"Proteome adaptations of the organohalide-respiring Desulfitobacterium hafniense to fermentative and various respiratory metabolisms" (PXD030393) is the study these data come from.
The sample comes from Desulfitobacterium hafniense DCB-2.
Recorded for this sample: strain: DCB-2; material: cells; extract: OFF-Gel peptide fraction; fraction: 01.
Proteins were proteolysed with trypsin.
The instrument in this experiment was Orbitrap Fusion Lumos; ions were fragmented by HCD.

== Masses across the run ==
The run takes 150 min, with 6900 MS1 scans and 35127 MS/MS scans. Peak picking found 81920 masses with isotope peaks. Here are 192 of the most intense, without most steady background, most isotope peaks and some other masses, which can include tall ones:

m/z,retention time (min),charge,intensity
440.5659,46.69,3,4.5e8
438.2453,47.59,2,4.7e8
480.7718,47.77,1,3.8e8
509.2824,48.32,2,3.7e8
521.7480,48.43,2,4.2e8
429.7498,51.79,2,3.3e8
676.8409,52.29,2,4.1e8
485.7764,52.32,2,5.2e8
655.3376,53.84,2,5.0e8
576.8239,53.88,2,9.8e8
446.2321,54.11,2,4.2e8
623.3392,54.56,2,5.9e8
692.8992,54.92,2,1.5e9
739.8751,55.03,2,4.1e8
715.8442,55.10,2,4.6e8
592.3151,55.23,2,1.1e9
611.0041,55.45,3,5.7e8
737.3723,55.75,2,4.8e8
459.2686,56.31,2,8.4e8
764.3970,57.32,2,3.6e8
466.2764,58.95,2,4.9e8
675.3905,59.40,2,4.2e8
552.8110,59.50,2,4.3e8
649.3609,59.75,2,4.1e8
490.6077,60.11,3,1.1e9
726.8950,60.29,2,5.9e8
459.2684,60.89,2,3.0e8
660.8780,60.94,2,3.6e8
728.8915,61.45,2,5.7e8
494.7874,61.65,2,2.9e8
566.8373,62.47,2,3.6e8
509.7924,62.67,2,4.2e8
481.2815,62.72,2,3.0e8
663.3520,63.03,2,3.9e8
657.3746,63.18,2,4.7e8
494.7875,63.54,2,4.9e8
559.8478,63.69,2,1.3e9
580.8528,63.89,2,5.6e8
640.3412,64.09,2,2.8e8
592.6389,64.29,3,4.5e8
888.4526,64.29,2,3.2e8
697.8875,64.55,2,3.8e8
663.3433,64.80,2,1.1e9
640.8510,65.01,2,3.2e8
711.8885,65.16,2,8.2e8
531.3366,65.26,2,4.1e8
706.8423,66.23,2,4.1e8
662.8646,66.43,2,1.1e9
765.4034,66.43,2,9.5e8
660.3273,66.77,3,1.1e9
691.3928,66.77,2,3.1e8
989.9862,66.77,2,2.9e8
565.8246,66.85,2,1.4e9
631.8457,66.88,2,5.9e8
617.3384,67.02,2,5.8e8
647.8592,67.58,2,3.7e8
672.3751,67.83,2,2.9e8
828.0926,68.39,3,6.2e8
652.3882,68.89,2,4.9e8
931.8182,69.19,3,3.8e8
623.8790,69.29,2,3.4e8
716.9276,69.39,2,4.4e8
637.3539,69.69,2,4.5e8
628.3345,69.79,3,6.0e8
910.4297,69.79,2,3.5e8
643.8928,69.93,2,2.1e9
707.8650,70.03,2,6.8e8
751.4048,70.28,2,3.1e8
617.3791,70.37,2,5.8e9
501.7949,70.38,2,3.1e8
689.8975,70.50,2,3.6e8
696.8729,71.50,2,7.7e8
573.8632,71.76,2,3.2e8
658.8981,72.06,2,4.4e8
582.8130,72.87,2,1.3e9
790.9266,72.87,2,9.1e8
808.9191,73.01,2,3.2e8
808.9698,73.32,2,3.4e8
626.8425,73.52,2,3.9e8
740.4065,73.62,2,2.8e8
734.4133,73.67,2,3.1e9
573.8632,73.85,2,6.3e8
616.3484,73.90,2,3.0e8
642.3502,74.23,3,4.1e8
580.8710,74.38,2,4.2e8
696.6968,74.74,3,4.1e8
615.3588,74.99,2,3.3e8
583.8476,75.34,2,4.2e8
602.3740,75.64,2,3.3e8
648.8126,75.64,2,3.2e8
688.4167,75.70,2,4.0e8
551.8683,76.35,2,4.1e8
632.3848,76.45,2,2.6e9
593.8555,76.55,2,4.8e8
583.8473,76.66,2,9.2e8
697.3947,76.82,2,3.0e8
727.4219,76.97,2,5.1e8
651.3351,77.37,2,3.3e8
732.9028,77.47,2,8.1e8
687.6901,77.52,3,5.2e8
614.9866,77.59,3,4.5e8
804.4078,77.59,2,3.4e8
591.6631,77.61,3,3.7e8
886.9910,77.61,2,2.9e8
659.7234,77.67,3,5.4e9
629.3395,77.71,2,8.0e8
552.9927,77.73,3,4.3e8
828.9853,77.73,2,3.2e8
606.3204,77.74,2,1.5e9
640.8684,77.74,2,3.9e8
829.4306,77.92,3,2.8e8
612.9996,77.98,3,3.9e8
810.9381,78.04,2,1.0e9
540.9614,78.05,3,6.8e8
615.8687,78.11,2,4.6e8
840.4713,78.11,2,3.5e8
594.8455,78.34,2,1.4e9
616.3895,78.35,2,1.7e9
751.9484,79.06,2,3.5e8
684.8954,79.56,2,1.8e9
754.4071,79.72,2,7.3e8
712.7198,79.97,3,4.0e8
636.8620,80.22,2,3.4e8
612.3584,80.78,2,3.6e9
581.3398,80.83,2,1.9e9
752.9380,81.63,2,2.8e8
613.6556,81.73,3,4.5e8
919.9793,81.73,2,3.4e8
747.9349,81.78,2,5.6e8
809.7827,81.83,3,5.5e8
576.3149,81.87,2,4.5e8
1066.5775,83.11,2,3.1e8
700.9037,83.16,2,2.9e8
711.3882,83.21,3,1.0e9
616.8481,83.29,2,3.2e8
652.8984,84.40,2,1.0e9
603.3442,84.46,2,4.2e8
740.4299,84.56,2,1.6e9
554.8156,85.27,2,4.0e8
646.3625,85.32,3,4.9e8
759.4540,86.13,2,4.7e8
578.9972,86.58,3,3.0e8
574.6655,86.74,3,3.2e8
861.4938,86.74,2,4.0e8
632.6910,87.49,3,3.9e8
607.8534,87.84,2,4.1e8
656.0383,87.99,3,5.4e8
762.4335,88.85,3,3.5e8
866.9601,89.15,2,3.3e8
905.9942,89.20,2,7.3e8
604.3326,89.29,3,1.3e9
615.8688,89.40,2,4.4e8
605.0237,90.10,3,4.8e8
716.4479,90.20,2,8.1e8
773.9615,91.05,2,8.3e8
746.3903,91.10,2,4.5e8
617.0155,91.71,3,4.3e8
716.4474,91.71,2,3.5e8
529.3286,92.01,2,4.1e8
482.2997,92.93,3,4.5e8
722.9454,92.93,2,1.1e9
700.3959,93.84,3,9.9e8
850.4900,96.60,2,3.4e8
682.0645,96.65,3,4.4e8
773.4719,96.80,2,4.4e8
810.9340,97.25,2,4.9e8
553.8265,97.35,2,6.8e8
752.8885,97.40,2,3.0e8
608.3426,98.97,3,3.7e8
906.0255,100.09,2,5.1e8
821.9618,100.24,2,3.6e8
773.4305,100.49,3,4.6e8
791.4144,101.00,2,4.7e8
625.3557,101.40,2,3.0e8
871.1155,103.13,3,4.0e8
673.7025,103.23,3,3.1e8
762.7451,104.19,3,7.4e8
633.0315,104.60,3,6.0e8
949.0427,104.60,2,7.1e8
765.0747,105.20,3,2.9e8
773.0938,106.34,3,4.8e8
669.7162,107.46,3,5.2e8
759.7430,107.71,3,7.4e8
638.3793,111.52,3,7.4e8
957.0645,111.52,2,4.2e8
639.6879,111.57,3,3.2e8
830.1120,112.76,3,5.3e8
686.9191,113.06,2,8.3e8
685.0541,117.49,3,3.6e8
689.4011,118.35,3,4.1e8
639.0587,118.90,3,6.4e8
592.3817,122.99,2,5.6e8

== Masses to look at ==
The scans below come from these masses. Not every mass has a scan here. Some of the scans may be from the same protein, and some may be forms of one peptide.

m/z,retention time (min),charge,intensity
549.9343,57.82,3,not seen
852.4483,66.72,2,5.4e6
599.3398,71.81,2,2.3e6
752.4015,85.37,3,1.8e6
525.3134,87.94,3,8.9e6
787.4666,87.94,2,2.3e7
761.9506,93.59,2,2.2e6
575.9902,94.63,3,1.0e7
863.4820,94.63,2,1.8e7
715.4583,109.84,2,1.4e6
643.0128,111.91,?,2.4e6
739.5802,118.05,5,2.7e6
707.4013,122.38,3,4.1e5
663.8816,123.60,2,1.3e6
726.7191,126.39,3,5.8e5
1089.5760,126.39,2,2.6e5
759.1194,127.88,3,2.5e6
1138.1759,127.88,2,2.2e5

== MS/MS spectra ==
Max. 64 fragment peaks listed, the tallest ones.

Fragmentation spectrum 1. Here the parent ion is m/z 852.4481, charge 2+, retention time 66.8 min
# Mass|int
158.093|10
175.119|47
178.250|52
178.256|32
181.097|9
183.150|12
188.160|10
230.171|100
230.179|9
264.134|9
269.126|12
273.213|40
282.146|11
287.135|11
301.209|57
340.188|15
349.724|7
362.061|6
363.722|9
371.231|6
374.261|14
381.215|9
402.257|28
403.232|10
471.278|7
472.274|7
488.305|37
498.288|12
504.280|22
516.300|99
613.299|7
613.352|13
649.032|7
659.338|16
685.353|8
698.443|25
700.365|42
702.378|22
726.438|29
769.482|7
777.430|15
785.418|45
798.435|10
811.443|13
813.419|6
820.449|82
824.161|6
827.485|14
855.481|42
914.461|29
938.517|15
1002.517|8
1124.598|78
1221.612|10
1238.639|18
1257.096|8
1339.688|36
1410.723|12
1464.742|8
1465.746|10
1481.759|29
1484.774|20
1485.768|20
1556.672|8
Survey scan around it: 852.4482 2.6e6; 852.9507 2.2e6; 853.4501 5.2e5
Peak labels: 175.119: y1, 403.232: y3, 504.280: y4, 702.378: y6, 301.209: b1, 402.257: b2, 516.300: b3, 613.352: b4, 726.438: b5, 855.481: b6, 1002.517: b7, 158.093: y1-NH3, 287.135: y2-NH3, 685.353: y6-NH3, 785.418: y7-CH4SO, 914.461: y8-CH4SO, 1124.598: y10-CH4SO, 1238.639: y11-CH4SO, 1339.688: y12-CH4SO, 498.288: b3-H2O, 938.517: b7-CH4SO, 273.213: a1, 374.261: a2, 488.305: a3, 698.443: a5, 827.485: a6, 820.449: p-CH4SO^2, 340.188: internal PIE, 230.171: tag ion
Likeliest peptide: (tmt)-ATNPIEM(ox)PTTVER [near certain, 99%]

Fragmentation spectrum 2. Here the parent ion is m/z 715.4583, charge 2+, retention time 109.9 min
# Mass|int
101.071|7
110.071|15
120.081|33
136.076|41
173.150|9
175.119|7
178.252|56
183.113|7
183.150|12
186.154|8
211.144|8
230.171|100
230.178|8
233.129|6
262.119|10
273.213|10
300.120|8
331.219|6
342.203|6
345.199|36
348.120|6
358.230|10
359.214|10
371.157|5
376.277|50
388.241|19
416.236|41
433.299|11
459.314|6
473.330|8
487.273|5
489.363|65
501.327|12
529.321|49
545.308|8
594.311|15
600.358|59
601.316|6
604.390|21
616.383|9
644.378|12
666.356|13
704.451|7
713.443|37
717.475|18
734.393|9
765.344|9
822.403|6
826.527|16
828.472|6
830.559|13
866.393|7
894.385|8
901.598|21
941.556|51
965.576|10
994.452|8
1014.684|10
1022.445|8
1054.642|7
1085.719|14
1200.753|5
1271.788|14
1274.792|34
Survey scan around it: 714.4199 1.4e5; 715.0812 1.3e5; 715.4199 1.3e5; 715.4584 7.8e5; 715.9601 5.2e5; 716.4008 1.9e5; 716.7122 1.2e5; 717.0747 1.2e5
Peak labels: 376.277: y1, 489.363: y2, 604.390: y3, 717.475: y4, 830.559: y5, 901.598: y6, 1014.684: y7, 1085.719: y8, 345.199: b1, 416.236: b2, 529.321: b3, 600.358: b4, 713.443: b5, 826.527: b6, 941.556: b7, 1054.642: b8, 388.241: a2, 501.327: a3, 342.203: internal LID, 230.171: tag ion
Likeliest peptide: (tmt)-DALALIDLK(tmt) [near certain, 99%]

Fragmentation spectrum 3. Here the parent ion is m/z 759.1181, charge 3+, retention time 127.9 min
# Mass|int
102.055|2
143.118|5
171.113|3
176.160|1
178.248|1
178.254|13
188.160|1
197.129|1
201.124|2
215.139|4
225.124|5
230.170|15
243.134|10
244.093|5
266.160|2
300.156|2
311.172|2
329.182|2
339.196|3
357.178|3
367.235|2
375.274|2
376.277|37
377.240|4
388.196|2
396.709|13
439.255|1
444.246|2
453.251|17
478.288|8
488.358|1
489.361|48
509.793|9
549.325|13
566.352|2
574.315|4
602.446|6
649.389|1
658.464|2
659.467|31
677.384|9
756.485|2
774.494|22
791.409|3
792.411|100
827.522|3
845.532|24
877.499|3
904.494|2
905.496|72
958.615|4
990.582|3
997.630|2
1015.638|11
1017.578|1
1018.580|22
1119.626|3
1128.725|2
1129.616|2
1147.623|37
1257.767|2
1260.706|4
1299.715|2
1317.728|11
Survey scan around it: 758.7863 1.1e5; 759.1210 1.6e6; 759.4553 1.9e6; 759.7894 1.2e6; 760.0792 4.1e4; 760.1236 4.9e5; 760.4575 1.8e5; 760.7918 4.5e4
Peak labels: 376.277: y1, 489.361: y2, 602.446: y3, 659.467: y4, 774.494: y5, 845.532: y6, 958.615: y7, 1015.638: y8, 1128.725: y9, 1257.767: y10, 377.240: b1, 478.288: b2, 549.325: b3, 677.384: b4, 792.411: b5, 905.496: b6, 1018.580: b7, 1147.623: b8, 1260.706: b9, 1317.728: b10, 756.485: y5-H2O, 827.522: y6-H2O, 997.630: y8-H2O, 1129.616: b8-H2O, 1299.715: b10-H2O, 649.389: a4, 877.499: a6, 990.582: a7, 1119.626: a8, 143.118: internal LG-CO, 171.113: internal LG, 215.139: internal LE-CO, 225.124: internal LE-H2O, 243.134: internal LE, 244.093: internal QD, 300.156: internal ELG, 357.178: internal QDL, 102.055: imm E, 230.170: tag ion
Likeliest peptide: (tmt)-FTAQDLLELGIADGIIK(tmt) [near certain, 99%]

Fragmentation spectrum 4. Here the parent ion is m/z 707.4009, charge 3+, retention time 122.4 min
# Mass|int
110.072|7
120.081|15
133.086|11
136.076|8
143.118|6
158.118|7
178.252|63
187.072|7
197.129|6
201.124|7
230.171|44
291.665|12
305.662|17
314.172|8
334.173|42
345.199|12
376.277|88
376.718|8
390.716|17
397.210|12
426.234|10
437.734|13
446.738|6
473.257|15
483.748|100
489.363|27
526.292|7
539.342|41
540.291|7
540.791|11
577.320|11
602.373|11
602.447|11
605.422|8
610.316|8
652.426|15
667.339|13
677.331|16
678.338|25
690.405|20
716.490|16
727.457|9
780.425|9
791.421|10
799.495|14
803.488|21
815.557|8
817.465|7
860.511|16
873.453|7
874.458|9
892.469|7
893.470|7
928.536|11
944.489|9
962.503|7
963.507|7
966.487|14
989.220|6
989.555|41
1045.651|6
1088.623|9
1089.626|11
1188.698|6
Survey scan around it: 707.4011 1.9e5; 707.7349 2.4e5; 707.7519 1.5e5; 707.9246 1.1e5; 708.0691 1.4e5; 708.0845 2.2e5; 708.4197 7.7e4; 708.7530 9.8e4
Peak labels: 376.277: y1, 539.342: y2, 652.426: y3, 799.495: y4, 928.536: y5, 345.199: b1, 473.257: b2, 610.316: b3, 305.662: b3^2, 667.339: b4, 334.173: b4^2, 780.425: b5, 390.716: b5^2, 426.234: b6^2, 966.487: b7, 483.748: b7^2, 540.291: b8^2, 187.072: internal AD, 110.072: imm H, 120.081: imm F, 136.076: imm Y, 230.171: tag ion
Likeliest peptide: (tmt)-DQHGIADLIEFLYK(tmt) [near certain, 99%]

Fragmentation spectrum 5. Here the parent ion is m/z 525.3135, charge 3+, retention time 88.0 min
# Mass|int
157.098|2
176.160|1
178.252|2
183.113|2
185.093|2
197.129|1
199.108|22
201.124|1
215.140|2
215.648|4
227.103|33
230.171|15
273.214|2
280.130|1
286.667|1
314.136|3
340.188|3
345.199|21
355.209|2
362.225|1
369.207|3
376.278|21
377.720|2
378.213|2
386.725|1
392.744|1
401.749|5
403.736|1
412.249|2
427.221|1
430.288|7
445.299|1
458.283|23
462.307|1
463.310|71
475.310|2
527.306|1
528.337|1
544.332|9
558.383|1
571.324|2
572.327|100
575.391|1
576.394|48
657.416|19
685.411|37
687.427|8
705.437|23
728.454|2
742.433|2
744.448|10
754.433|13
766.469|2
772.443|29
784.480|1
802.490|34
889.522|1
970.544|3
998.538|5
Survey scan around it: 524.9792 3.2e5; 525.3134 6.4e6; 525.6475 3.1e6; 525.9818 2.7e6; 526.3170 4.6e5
Peak labels: 376.278: y1, 463.310: y2, 576.394: y3, 705.437: y4, 802.490: y5, 401.749: y5^2, 889.522: y6, 345.199: b1, 458.283: b2, 572.327: b3, 685.411: b4, 772.443: b5, 998.538: b7, 445.299: y2-H2O, 558.383: y3-H2O, 687.427: y4-H2O, 784.480: y5-H2O, 392.744: y5-H2O^2, 754.433: b5-H2O, 430.288: a2, 544.332: a3, 657.416: a4, 744.448: a5, 970.544: a7, 157.098: internal SP-CO, 183.113: internal LS-H2O, 185.093: internal SP, 199.108: internal PE-CO, 201.124: internal LS, 227.103: internal PE, 314.136: internal SPE, 340.188: internal PEI, 427.221: internal LSPE, 230.171: tag ion
Likeliest peptide: (tmt)-DINLSPEISK(tmt) [near certain, 99%]

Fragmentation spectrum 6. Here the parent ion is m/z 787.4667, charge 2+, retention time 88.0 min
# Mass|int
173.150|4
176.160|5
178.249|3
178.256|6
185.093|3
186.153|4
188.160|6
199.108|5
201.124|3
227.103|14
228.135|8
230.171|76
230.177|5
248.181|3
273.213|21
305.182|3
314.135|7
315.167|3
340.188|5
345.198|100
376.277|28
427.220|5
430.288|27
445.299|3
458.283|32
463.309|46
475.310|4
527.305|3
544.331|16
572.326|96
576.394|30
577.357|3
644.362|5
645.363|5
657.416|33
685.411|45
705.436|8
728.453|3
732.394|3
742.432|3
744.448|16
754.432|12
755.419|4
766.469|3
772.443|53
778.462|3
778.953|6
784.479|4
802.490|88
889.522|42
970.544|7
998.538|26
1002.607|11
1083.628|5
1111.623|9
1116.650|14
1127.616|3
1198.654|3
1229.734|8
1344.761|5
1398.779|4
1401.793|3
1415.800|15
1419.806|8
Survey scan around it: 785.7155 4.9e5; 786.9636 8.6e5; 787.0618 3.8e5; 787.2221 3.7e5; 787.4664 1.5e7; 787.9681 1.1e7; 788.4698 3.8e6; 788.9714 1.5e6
Same neutral mass as scan 5, at another charge and at about the same time. The peaks in common include that scan's b5, b7, y1, y2, y3, y4, y5 and y6.
Peak labels: 376.277: y1, 463.309: y2, 576.394: y3, 705.436: y4, 802.490: y5, 889.522: y6, 1002.607: y7, 1116.650: y8, 1229.734: y9, 345.198: b1, 458.283: b2, 572.326: b3, 685.411: b4, 772.443: b5, 998.538: b7, 1111.623: b8, 1198.654: b9, 445.299: y2-H2O, 784.479: y5-H2O, 754.432: b5-H2O, 755.419: b5-NH3, 430.288: a2, 544.331: a3, 657.416: a4, 744.448: a5, 970.544: a7, 1083.628: a8, 778.462: p-H2O^2, 778.953: p-NH3^2, 185.093: internal SP, 199.108: internal PE-CO, 201.124: internal LS, 227.103: internal PE, 228.135: internal IN, 314.135: internal SPE, 315.167: internal NLS, 340.188: internal PEI, 427.220: internal LSPE, 230.171: tag ion
Likeliest peptide: (tmt)-DINLSPEISK(tmt) [near certain, 99%]

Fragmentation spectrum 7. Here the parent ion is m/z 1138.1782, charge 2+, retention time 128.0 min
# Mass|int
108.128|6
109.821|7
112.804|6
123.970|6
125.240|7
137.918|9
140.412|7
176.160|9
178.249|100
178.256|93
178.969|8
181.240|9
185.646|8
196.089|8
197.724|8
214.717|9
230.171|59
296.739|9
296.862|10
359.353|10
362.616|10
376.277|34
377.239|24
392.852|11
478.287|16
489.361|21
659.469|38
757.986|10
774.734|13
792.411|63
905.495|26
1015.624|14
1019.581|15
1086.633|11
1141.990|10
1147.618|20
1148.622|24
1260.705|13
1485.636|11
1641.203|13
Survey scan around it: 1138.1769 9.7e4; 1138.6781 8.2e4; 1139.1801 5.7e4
The same neutral mass as scan 3, in a different charge state and at about the same time. The peaks in common include scan 3's b2, b5, b6, b8, b9, y1, y2 and y4.
Peak labels: 376.277: y1, 489.361: y2, 659.469: y4, 377.239: b1, 478.287: b2, 792.411: b5, 905.495: b6, 1147.618: b8, 1260.705: b9, 230.171: tag ion, 1148.622: b8 isotope
Likeliest peptide: (tmt)-FTAQDLLELGIADGIIK(tmt) [near certain, 99%]

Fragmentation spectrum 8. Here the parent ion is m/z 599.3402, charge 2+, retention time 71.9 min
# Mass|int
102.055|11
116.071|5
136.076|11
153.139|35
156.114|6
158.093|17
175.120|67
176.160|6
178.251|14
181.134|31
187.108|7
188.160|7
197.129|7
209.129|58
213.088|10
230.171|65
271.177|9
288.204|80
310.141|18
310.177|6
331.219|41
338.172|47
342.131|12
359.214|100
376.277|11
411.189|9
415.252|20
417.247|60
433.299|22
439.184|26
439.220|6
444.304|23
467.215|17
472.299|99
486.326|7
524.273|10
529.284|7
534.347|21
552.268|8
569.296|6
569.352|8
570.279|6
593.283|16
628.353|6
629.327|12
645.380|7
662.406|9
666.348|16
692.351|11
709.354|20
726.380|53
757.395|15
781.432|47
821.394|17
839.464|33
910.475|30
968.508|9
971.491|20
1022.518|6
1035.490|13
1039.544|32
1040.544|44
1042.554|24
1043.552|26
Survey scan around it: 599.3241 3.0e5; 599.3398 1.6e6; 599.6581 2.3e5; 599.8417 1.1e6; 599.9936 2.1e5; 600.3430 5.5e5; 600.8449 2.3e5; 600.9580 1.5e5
Peak labels: 175.120: y1, 288.204: y2, 417.247: y3, 629.327: y5, 726.380: y6, 839.464: y7, 359.214: b1, 472.299: b2, 569.352: b3, 781.432: b5, 910.475: b6, 158.093: y1-NH3, 271.177: y2-NH3, 709.354: y6-NH3, 331.219: a1, 444.304: a2, 213.088: internal PD, 310.141: internal PPD, 342.131: internal PDE, 439.184: internal PPDE, 552.268: internal PPDEL, 102.055: imm E, 230.171: tag ion
Likeliest peptide: (tmt)-ELPPDELR [near certain, 99%]

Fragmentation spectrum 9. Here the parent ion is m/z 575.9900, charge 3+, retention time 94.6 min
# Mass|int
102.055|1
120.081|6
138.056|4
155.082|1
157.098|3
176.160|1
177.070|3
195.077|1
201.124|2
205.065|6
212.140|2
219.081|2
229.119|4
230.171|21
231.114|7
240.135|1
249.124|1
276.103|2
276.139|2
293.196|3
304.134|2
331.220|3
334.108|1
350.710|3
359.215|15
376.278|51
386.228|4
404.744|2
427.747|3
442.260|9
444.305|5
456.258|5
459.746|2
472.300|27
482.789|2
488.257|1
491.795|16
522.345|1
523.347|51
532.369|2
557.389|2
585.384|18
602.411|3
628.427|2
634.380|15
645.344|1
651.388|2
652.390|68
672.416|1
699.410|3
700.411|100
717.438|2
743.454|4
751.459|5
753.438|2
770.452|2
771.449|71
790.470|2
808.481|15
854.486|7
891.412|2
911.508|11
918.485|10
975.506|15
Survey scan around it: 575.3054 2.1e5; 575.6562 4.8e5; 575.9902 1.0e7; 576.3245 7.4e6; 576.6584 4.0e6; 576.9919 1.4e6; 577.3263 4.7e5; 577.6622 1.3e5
Peak labels: 376.278: y1, 523.347: y2, 652.390: y3, 751.459: y4, 808.481: y5, 404.744: y5^2, 359.215: b1, 472.300: b2, 585.384: b3, 700.411: b4, 771.449: b5, 918.485: b6, 975.506: b7, 634.380: y3-H2O, 790.470: y5-H2O, 753.438: b5-H2O, 854.486: b6-CH4SO, 911.508: b7-CH4SO, 331.220: a1, 444.305: a2, 557.389: a3, 672.416: a4, 743.454: a5, 157.098: internal GV, 177.070: internal M(ox)G-CO, 201.124: internal LD-CO, 205.065: internal M(ox)G, 219.081: internal AM(ox), 229.119: internal LD, 276.103: internal AM(ox)G, 304.134: internal M(ox)GV, 334.108: internal DAM(ox), 102.055: imm E, 120.081: imm F, 230.171: tag ion
Likeliest peptide: (tmt)-EILDAM(ox)GVEFK(tmt) [near certain, 99%]

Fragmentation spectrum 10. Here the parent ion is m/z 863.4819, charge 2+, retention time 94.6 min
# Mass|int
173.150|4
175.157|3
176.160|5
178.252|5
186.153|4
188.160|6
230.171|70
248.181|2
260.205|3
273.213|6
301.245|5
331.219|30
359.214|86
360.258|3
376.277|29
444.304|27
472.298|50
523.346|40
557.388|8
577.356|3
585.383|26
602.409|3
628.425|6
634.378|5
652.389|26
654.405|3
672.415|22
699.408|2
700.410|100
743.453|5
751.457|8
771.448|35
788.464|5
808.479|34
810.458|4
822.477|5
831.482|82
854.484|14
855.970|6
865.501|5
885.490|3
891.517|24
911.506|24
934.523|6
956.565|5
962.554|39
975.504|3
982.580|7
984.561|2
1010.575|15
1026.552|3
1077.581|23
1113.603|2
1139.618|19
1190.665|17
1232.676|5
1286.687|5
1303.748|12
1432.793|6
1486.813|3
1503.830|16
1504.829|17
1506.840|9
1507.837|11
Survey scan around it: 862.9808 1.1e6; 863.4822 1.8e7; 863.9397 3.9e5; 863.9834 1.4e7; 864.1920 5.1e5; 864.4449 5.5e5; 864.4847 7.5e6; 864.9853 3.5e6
Same neutral mass as scan 9, at another charge and at about the same time. Recurring here: that scan's b4, b5, b7, y1, y2, y3, y4 and y5.
Peak labels: 376.277: y1, 523.346: y2, 652.389: y3, 751.457: y4, 808.479: y5, 1026.552: y7, 359.214: b1, 472.298: b2, 585.383: b3, 700.410: b4, 771.448: b5, 975.504: b7, 634.378: y3-H2O, 891.517: y6-CH4SO, 962.554: y7-CH4SO, 1077.581: y8-CH4SO, 1190.665: y9-CH4SO, 1303.748: y10-CH4SO, 911.506: b7-CH4SO, 1010.575: b8-CH4SO, 1139.618: b9-CH4SO, 1286.687: b10-CH4SO, 331.219: a1, 444.304: a2, 557.388: a3, 672.415: a4, 743.453: a5, 831.482: p-CH4SO^2, 854.484: p-H2O^2, 230.171: tag ion
Likeliest peptide: (tmt)-EILDAM(ox)GVEFK(tmt) [near certain, 99%]

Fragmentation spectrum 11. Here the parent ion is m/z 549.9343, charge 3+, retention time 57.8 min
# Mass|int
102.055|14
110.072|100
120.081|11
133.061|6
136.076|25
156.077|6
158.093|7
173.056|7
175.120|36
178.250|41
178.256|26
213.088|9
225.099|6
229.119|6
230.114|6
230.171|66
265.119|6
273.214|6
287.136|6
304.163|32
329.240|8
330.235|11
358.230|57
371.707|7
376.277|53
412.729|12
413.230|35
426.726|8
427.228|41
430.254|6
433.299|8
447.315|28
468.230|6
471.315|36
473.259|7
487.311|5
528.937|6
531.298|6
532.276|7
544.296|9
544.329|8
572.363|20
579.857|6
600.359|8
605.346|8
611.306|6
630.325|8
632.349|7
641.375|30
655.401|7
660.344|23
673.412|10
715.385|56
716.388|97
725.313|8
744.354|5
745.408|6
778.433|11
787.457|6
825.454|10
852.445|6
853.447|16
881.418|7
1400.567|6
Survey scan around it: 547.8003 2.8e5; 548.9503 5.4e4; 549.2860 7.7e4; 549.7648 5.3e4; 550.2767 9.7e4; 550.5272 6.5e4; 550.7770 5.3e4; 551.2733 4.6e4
Peak labels: no ion series assigned
Likeliest peptide: no peptide assigned

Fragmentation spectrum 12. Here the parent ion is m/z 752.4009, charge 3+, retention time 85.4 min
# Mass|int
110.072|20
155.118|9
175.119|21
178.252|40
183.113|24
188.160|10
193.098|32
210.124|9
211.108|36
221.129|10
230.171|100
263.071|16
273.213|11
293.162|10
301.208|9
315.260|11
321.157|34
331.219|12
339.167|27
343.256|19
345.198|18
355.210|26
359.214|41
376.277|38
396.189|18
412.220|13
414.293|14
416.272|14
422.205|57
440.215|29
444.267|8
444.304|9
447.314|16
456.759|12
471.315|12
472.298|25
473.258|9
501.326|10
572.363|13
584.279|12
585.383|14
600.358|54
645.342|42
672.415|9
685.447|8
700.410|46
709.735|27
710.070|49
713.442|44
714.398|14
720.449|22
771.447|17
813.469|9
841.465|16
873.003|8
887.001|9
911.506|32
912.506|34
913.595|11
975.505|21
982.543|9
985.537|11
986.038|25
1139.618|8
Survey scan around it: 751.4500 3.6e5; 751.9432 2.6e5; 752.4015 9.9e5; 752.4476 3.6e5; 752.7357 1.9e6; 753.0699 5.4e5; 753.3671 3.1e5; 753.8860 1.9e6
Against scan 10, the neutral mass is about 529.23 Da heavier. Shared peaks include scan 10's b1, b2, b3, b4, b5 and b7.
Peak labels: 175.119: y1, 359.214: b1, 472.298: b2, 585.383: b3, 700.410: b4, 771.447: b5, 975.505: b7, 355.210: y3-CH4SO, 911.506: b7-CH4SO, 1139.618: b9-CH4SO, 331.219: a1, 444.304: a2, 672.415: a4, 230.171: tag ion, 912.506: b7-CH4SO isotope
Likeliest peptide: (tmt)-EILDAM(ox)GVEFK(tmt)EPM(ox)R [likely, 65%]

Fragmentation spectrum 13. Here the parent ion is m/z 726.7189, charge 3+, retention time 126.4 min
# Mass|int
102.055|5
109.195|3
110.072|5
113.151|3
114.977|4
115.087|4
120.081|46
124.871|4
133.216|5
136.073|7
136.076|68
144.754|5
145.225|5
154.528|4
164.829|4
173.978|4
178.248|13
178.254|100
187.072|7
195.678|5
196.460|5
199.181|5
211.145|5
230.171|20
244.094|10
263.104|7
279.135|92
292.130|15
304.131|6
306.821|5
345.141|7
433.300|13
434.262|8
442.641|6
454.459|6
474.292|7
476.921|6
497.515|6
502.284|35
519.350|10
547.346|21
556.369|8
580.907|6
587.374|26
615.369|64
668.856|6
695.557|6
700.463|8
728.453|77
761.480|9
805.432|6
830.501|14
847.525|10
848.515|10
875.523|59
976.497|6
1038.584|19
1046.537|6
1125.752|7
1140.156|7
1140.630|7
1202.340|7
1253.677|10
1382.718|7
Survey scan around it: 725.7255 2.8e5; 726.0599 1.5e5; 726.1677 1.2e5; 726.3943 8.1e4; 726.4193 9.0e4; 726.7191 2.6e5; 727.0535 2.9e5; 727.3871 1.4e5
Peak labels: 279.135: y2, 502.284: b3, 615.369: b4, 728.453: b5, 875.523: b6, 1038.584: b7, 1253.677: b10, 1382.718: b11, 474.292: a3, 587.374: a4, 700.463: a5, 847.525: a6, 187.072: internal GE, 211.145: internal LP, 244.094: internal GGE, 292.130: internal YQ, 345.141: internal TGGE, 102.055: imm E, 120.081: imm F, 136.076: imm Y, 230.171: tag ion
Likeliest peptide: (tmt)-TGNLLFYTGGEYQLLPY [near certain, 99%]

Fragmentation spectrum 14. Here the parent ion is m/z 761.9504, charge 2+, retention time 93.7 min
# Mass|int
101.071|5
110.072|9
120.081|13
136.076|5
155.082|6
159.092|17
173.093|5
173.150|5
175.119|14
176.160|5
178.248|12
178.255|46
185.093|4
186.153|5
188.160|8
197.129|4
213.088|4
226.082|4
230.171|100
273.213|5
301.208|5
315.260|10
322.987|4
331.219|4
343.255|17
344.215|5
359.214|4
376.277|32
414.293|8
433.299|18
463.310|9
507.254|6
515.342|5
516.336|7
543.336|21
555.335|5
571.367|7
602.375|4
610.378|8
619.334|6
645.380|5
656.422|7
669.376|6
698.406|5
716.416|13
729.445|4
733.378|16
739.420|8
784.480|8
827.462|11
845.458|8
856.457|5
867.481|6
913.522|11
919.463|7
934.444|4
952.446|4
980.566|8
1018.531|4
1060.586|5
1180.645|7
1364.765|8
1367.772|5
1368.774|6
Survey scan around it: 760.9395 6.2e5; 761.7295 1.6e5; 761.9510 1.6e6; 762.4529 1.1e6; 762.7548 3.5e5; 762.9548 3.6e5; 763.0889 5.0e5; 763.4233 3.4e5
Peak labels: 376.277: y1, 463.310: y2, 610.378: y3, 739.420: y4, 867.481: y5, 980.566: y6, 1180.645: y8, 343.255: b1, 414.293: b2, 543.336: b3, 656.422: b4, 784.480: b5, 913.522: b6, 1060.586: b7, 315.260: a1, 515.342: a3, 101.071: imm Q, 120.081: imm F, 230.171: tag ion
Likeliest peptide: (tmt)-IAELQEFSK(tmt) [near certain, 99%]

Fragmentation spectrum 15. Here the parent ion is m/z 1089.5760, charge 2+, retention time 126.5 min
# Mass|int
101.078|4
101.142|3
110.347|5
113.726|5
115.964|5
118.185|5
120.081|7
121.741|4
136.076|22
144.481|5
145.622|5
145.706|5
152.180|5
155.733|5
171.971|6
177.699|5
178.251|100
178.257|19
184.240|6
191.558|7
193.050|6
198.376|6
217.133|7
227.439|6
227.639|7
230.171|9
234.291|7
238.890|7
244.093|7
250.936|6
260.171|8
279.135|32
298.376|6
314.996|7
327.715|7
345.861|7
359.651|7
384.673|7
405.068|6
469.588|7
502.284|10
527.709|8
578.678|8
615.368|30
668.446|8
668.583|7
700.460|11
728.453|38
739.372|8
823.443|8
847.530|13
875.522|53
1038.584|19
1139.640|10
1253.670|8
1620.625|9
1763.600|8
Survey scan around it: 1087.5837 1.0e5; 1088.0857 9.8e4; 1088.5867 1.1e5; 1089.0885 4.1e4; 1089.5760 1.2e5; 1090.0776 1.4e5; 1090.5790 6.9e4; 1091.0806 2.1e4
The same neutral mass as scan 13, in a different charge state and at about the same time. Recurring here: that scan's b3, b4, b5, b6, b7, b10 and y2.
Peak labels: 279.135: y2, 502.284: b3, 615.368: b4, 728.453: b5, 875.522: b6, 1038.584: b7, 1139.640: b8, 1253.670: b10, 700.460: a5, 847.530: a6, 244.093: internal GGE, 120.081: imm F, 136.076: imm Y, 230.171: tag ion
Likeliest peptide: (tmt)-TGNLLFYTGGEYQLLPY [near certain, 99%]

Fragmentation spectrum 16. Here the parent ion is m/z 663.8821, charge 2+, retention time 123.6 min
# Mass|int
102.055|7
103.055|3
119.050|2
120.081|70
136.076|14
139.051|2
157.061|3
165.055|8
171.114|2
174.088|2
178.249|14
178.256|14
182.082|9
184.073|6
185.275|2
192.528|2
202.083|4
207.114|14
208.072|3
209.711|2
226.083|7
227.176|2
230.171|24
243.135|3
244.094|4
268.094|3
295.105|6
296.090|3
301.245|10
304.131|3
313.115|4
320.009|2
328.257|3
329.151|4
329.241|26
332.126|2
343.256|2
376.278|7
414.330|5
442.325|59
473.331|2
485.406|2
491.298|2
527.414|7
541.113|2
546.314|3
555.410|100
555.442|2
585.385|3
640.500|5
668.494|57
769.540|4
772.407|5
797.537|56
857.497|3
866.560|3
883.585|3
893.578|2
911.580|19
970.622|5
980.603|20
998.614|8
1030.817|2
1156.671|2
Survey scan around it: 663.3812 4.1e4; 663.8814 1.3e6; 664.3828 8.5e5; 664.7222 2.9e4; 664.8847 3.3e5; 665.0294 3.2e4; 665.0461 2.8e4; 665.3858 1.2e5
Peak labels: 182.082: y1, 329.151: y2, 329.241: b1, 442.325: b2, 555.410: b3, 668.494: b4, 797.537: b5, 911.580: b6, 998.614: b7, 893.578: b6-H2O, 980.603: b7-H2O, 301.245: a1, 414.330: a2, 527.414: a3, 640.500: a4, 769.540: a5, 883.585: a6, 970.622: a7, 174.088: internal NS-CO, 184.073: internal NS-H2O, 202.083: internal NS, 226.083: internal EN-H2O, 227.176: internal LL, 243.135: internal LE, 244.094: internal EN, 102.055: imm E, 120.081: imm F, 136.076: imm Y, 230.171: tag ion
Likeliest peptide: (tmt)-VLLLENSFY [near certain, 99%]

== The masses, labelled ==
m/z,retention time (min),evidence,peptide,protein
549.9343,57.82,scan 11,unlabelled,-
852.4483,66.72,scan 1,(tmt)-ATNPIEM(ox)PTTVER,Cysteine-rich domain-containing protein (B8FYL1)
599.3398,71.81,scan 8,(tmt)-ELPPDELR,accA
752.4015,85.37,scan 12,(tmt)-EILDAM(ox)GVEFK(tmt)EPM(ox)R (uncertain),"Cysteine-rich domain-containing protein (B8FYL1), if the peptide is right"
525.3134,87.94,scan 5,(tmt)-DINLSPEISK(tmt),accA
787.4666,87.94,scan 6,(tmt)-DINLSPEISK(tmt),accA
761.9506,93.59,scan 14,(tmt)-IAELQEFSK(tmt),accA
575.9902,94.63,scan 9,(tmt)-EILDAM(ox)GVEFK(tmt),Cysteine-rich domain-containing protein (B8FYL1)
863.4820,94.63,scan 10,(tmt)-EILDAM(ox)GVEFK(tmt),Cysteine-rich domain-containing protein (B8FYL1)
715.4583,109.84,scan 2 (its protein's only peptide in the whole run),(tmt)-DALALIDLK(tmt),Uncharacterized protein (B8FVM3) (rests on one peptide)
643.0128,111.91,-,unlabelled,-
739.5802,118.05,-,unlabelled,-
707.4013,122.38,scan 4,(tmt)-DQHGIADLIEFLYK(tmt),Cysteine-rich domain-containing protein (B8FYL1)
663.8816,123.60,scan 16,(tmt)-VLLLENSFY,accA
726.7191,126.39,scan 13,(tmt)-TGNLLFYTGGEYQLLPY,Cysteine-rich domain-containing protein (B8FYL1)
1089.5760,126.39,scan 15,(tmt)-TGNLLFYTGGEYQLLPY,Cysteine-rich domain-containing protein (B8FYL1)
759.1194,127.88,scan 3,(tmt)-FTAQDLLELGIADGIIK(tmt),accA
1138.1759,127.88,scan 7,(tmt)-FTAQDLLELGIADGIIK(tmt),accA

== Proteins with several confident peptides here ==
- Scans 1, 4, 9, 10, 13 and 15: 4 peptides of Cysteine-rich domain-containing protein (Dhaf_2911, B8FYL1). These scans cover residues 4-16, 55-71, 250-260 and 322-335 of its 339 residues. Scan 12 may belong here too.
- Scans 3, 5, 6, 7, 8, 14 and 16: 5 peptides of Acetyl-coenzyme A carboxylase carboxyl transferase subunit alpha (accA, B8FTK8). These scans cover residues 18-26, 29-38, 213-221, 249-265 and 295-302 of its 319 residues.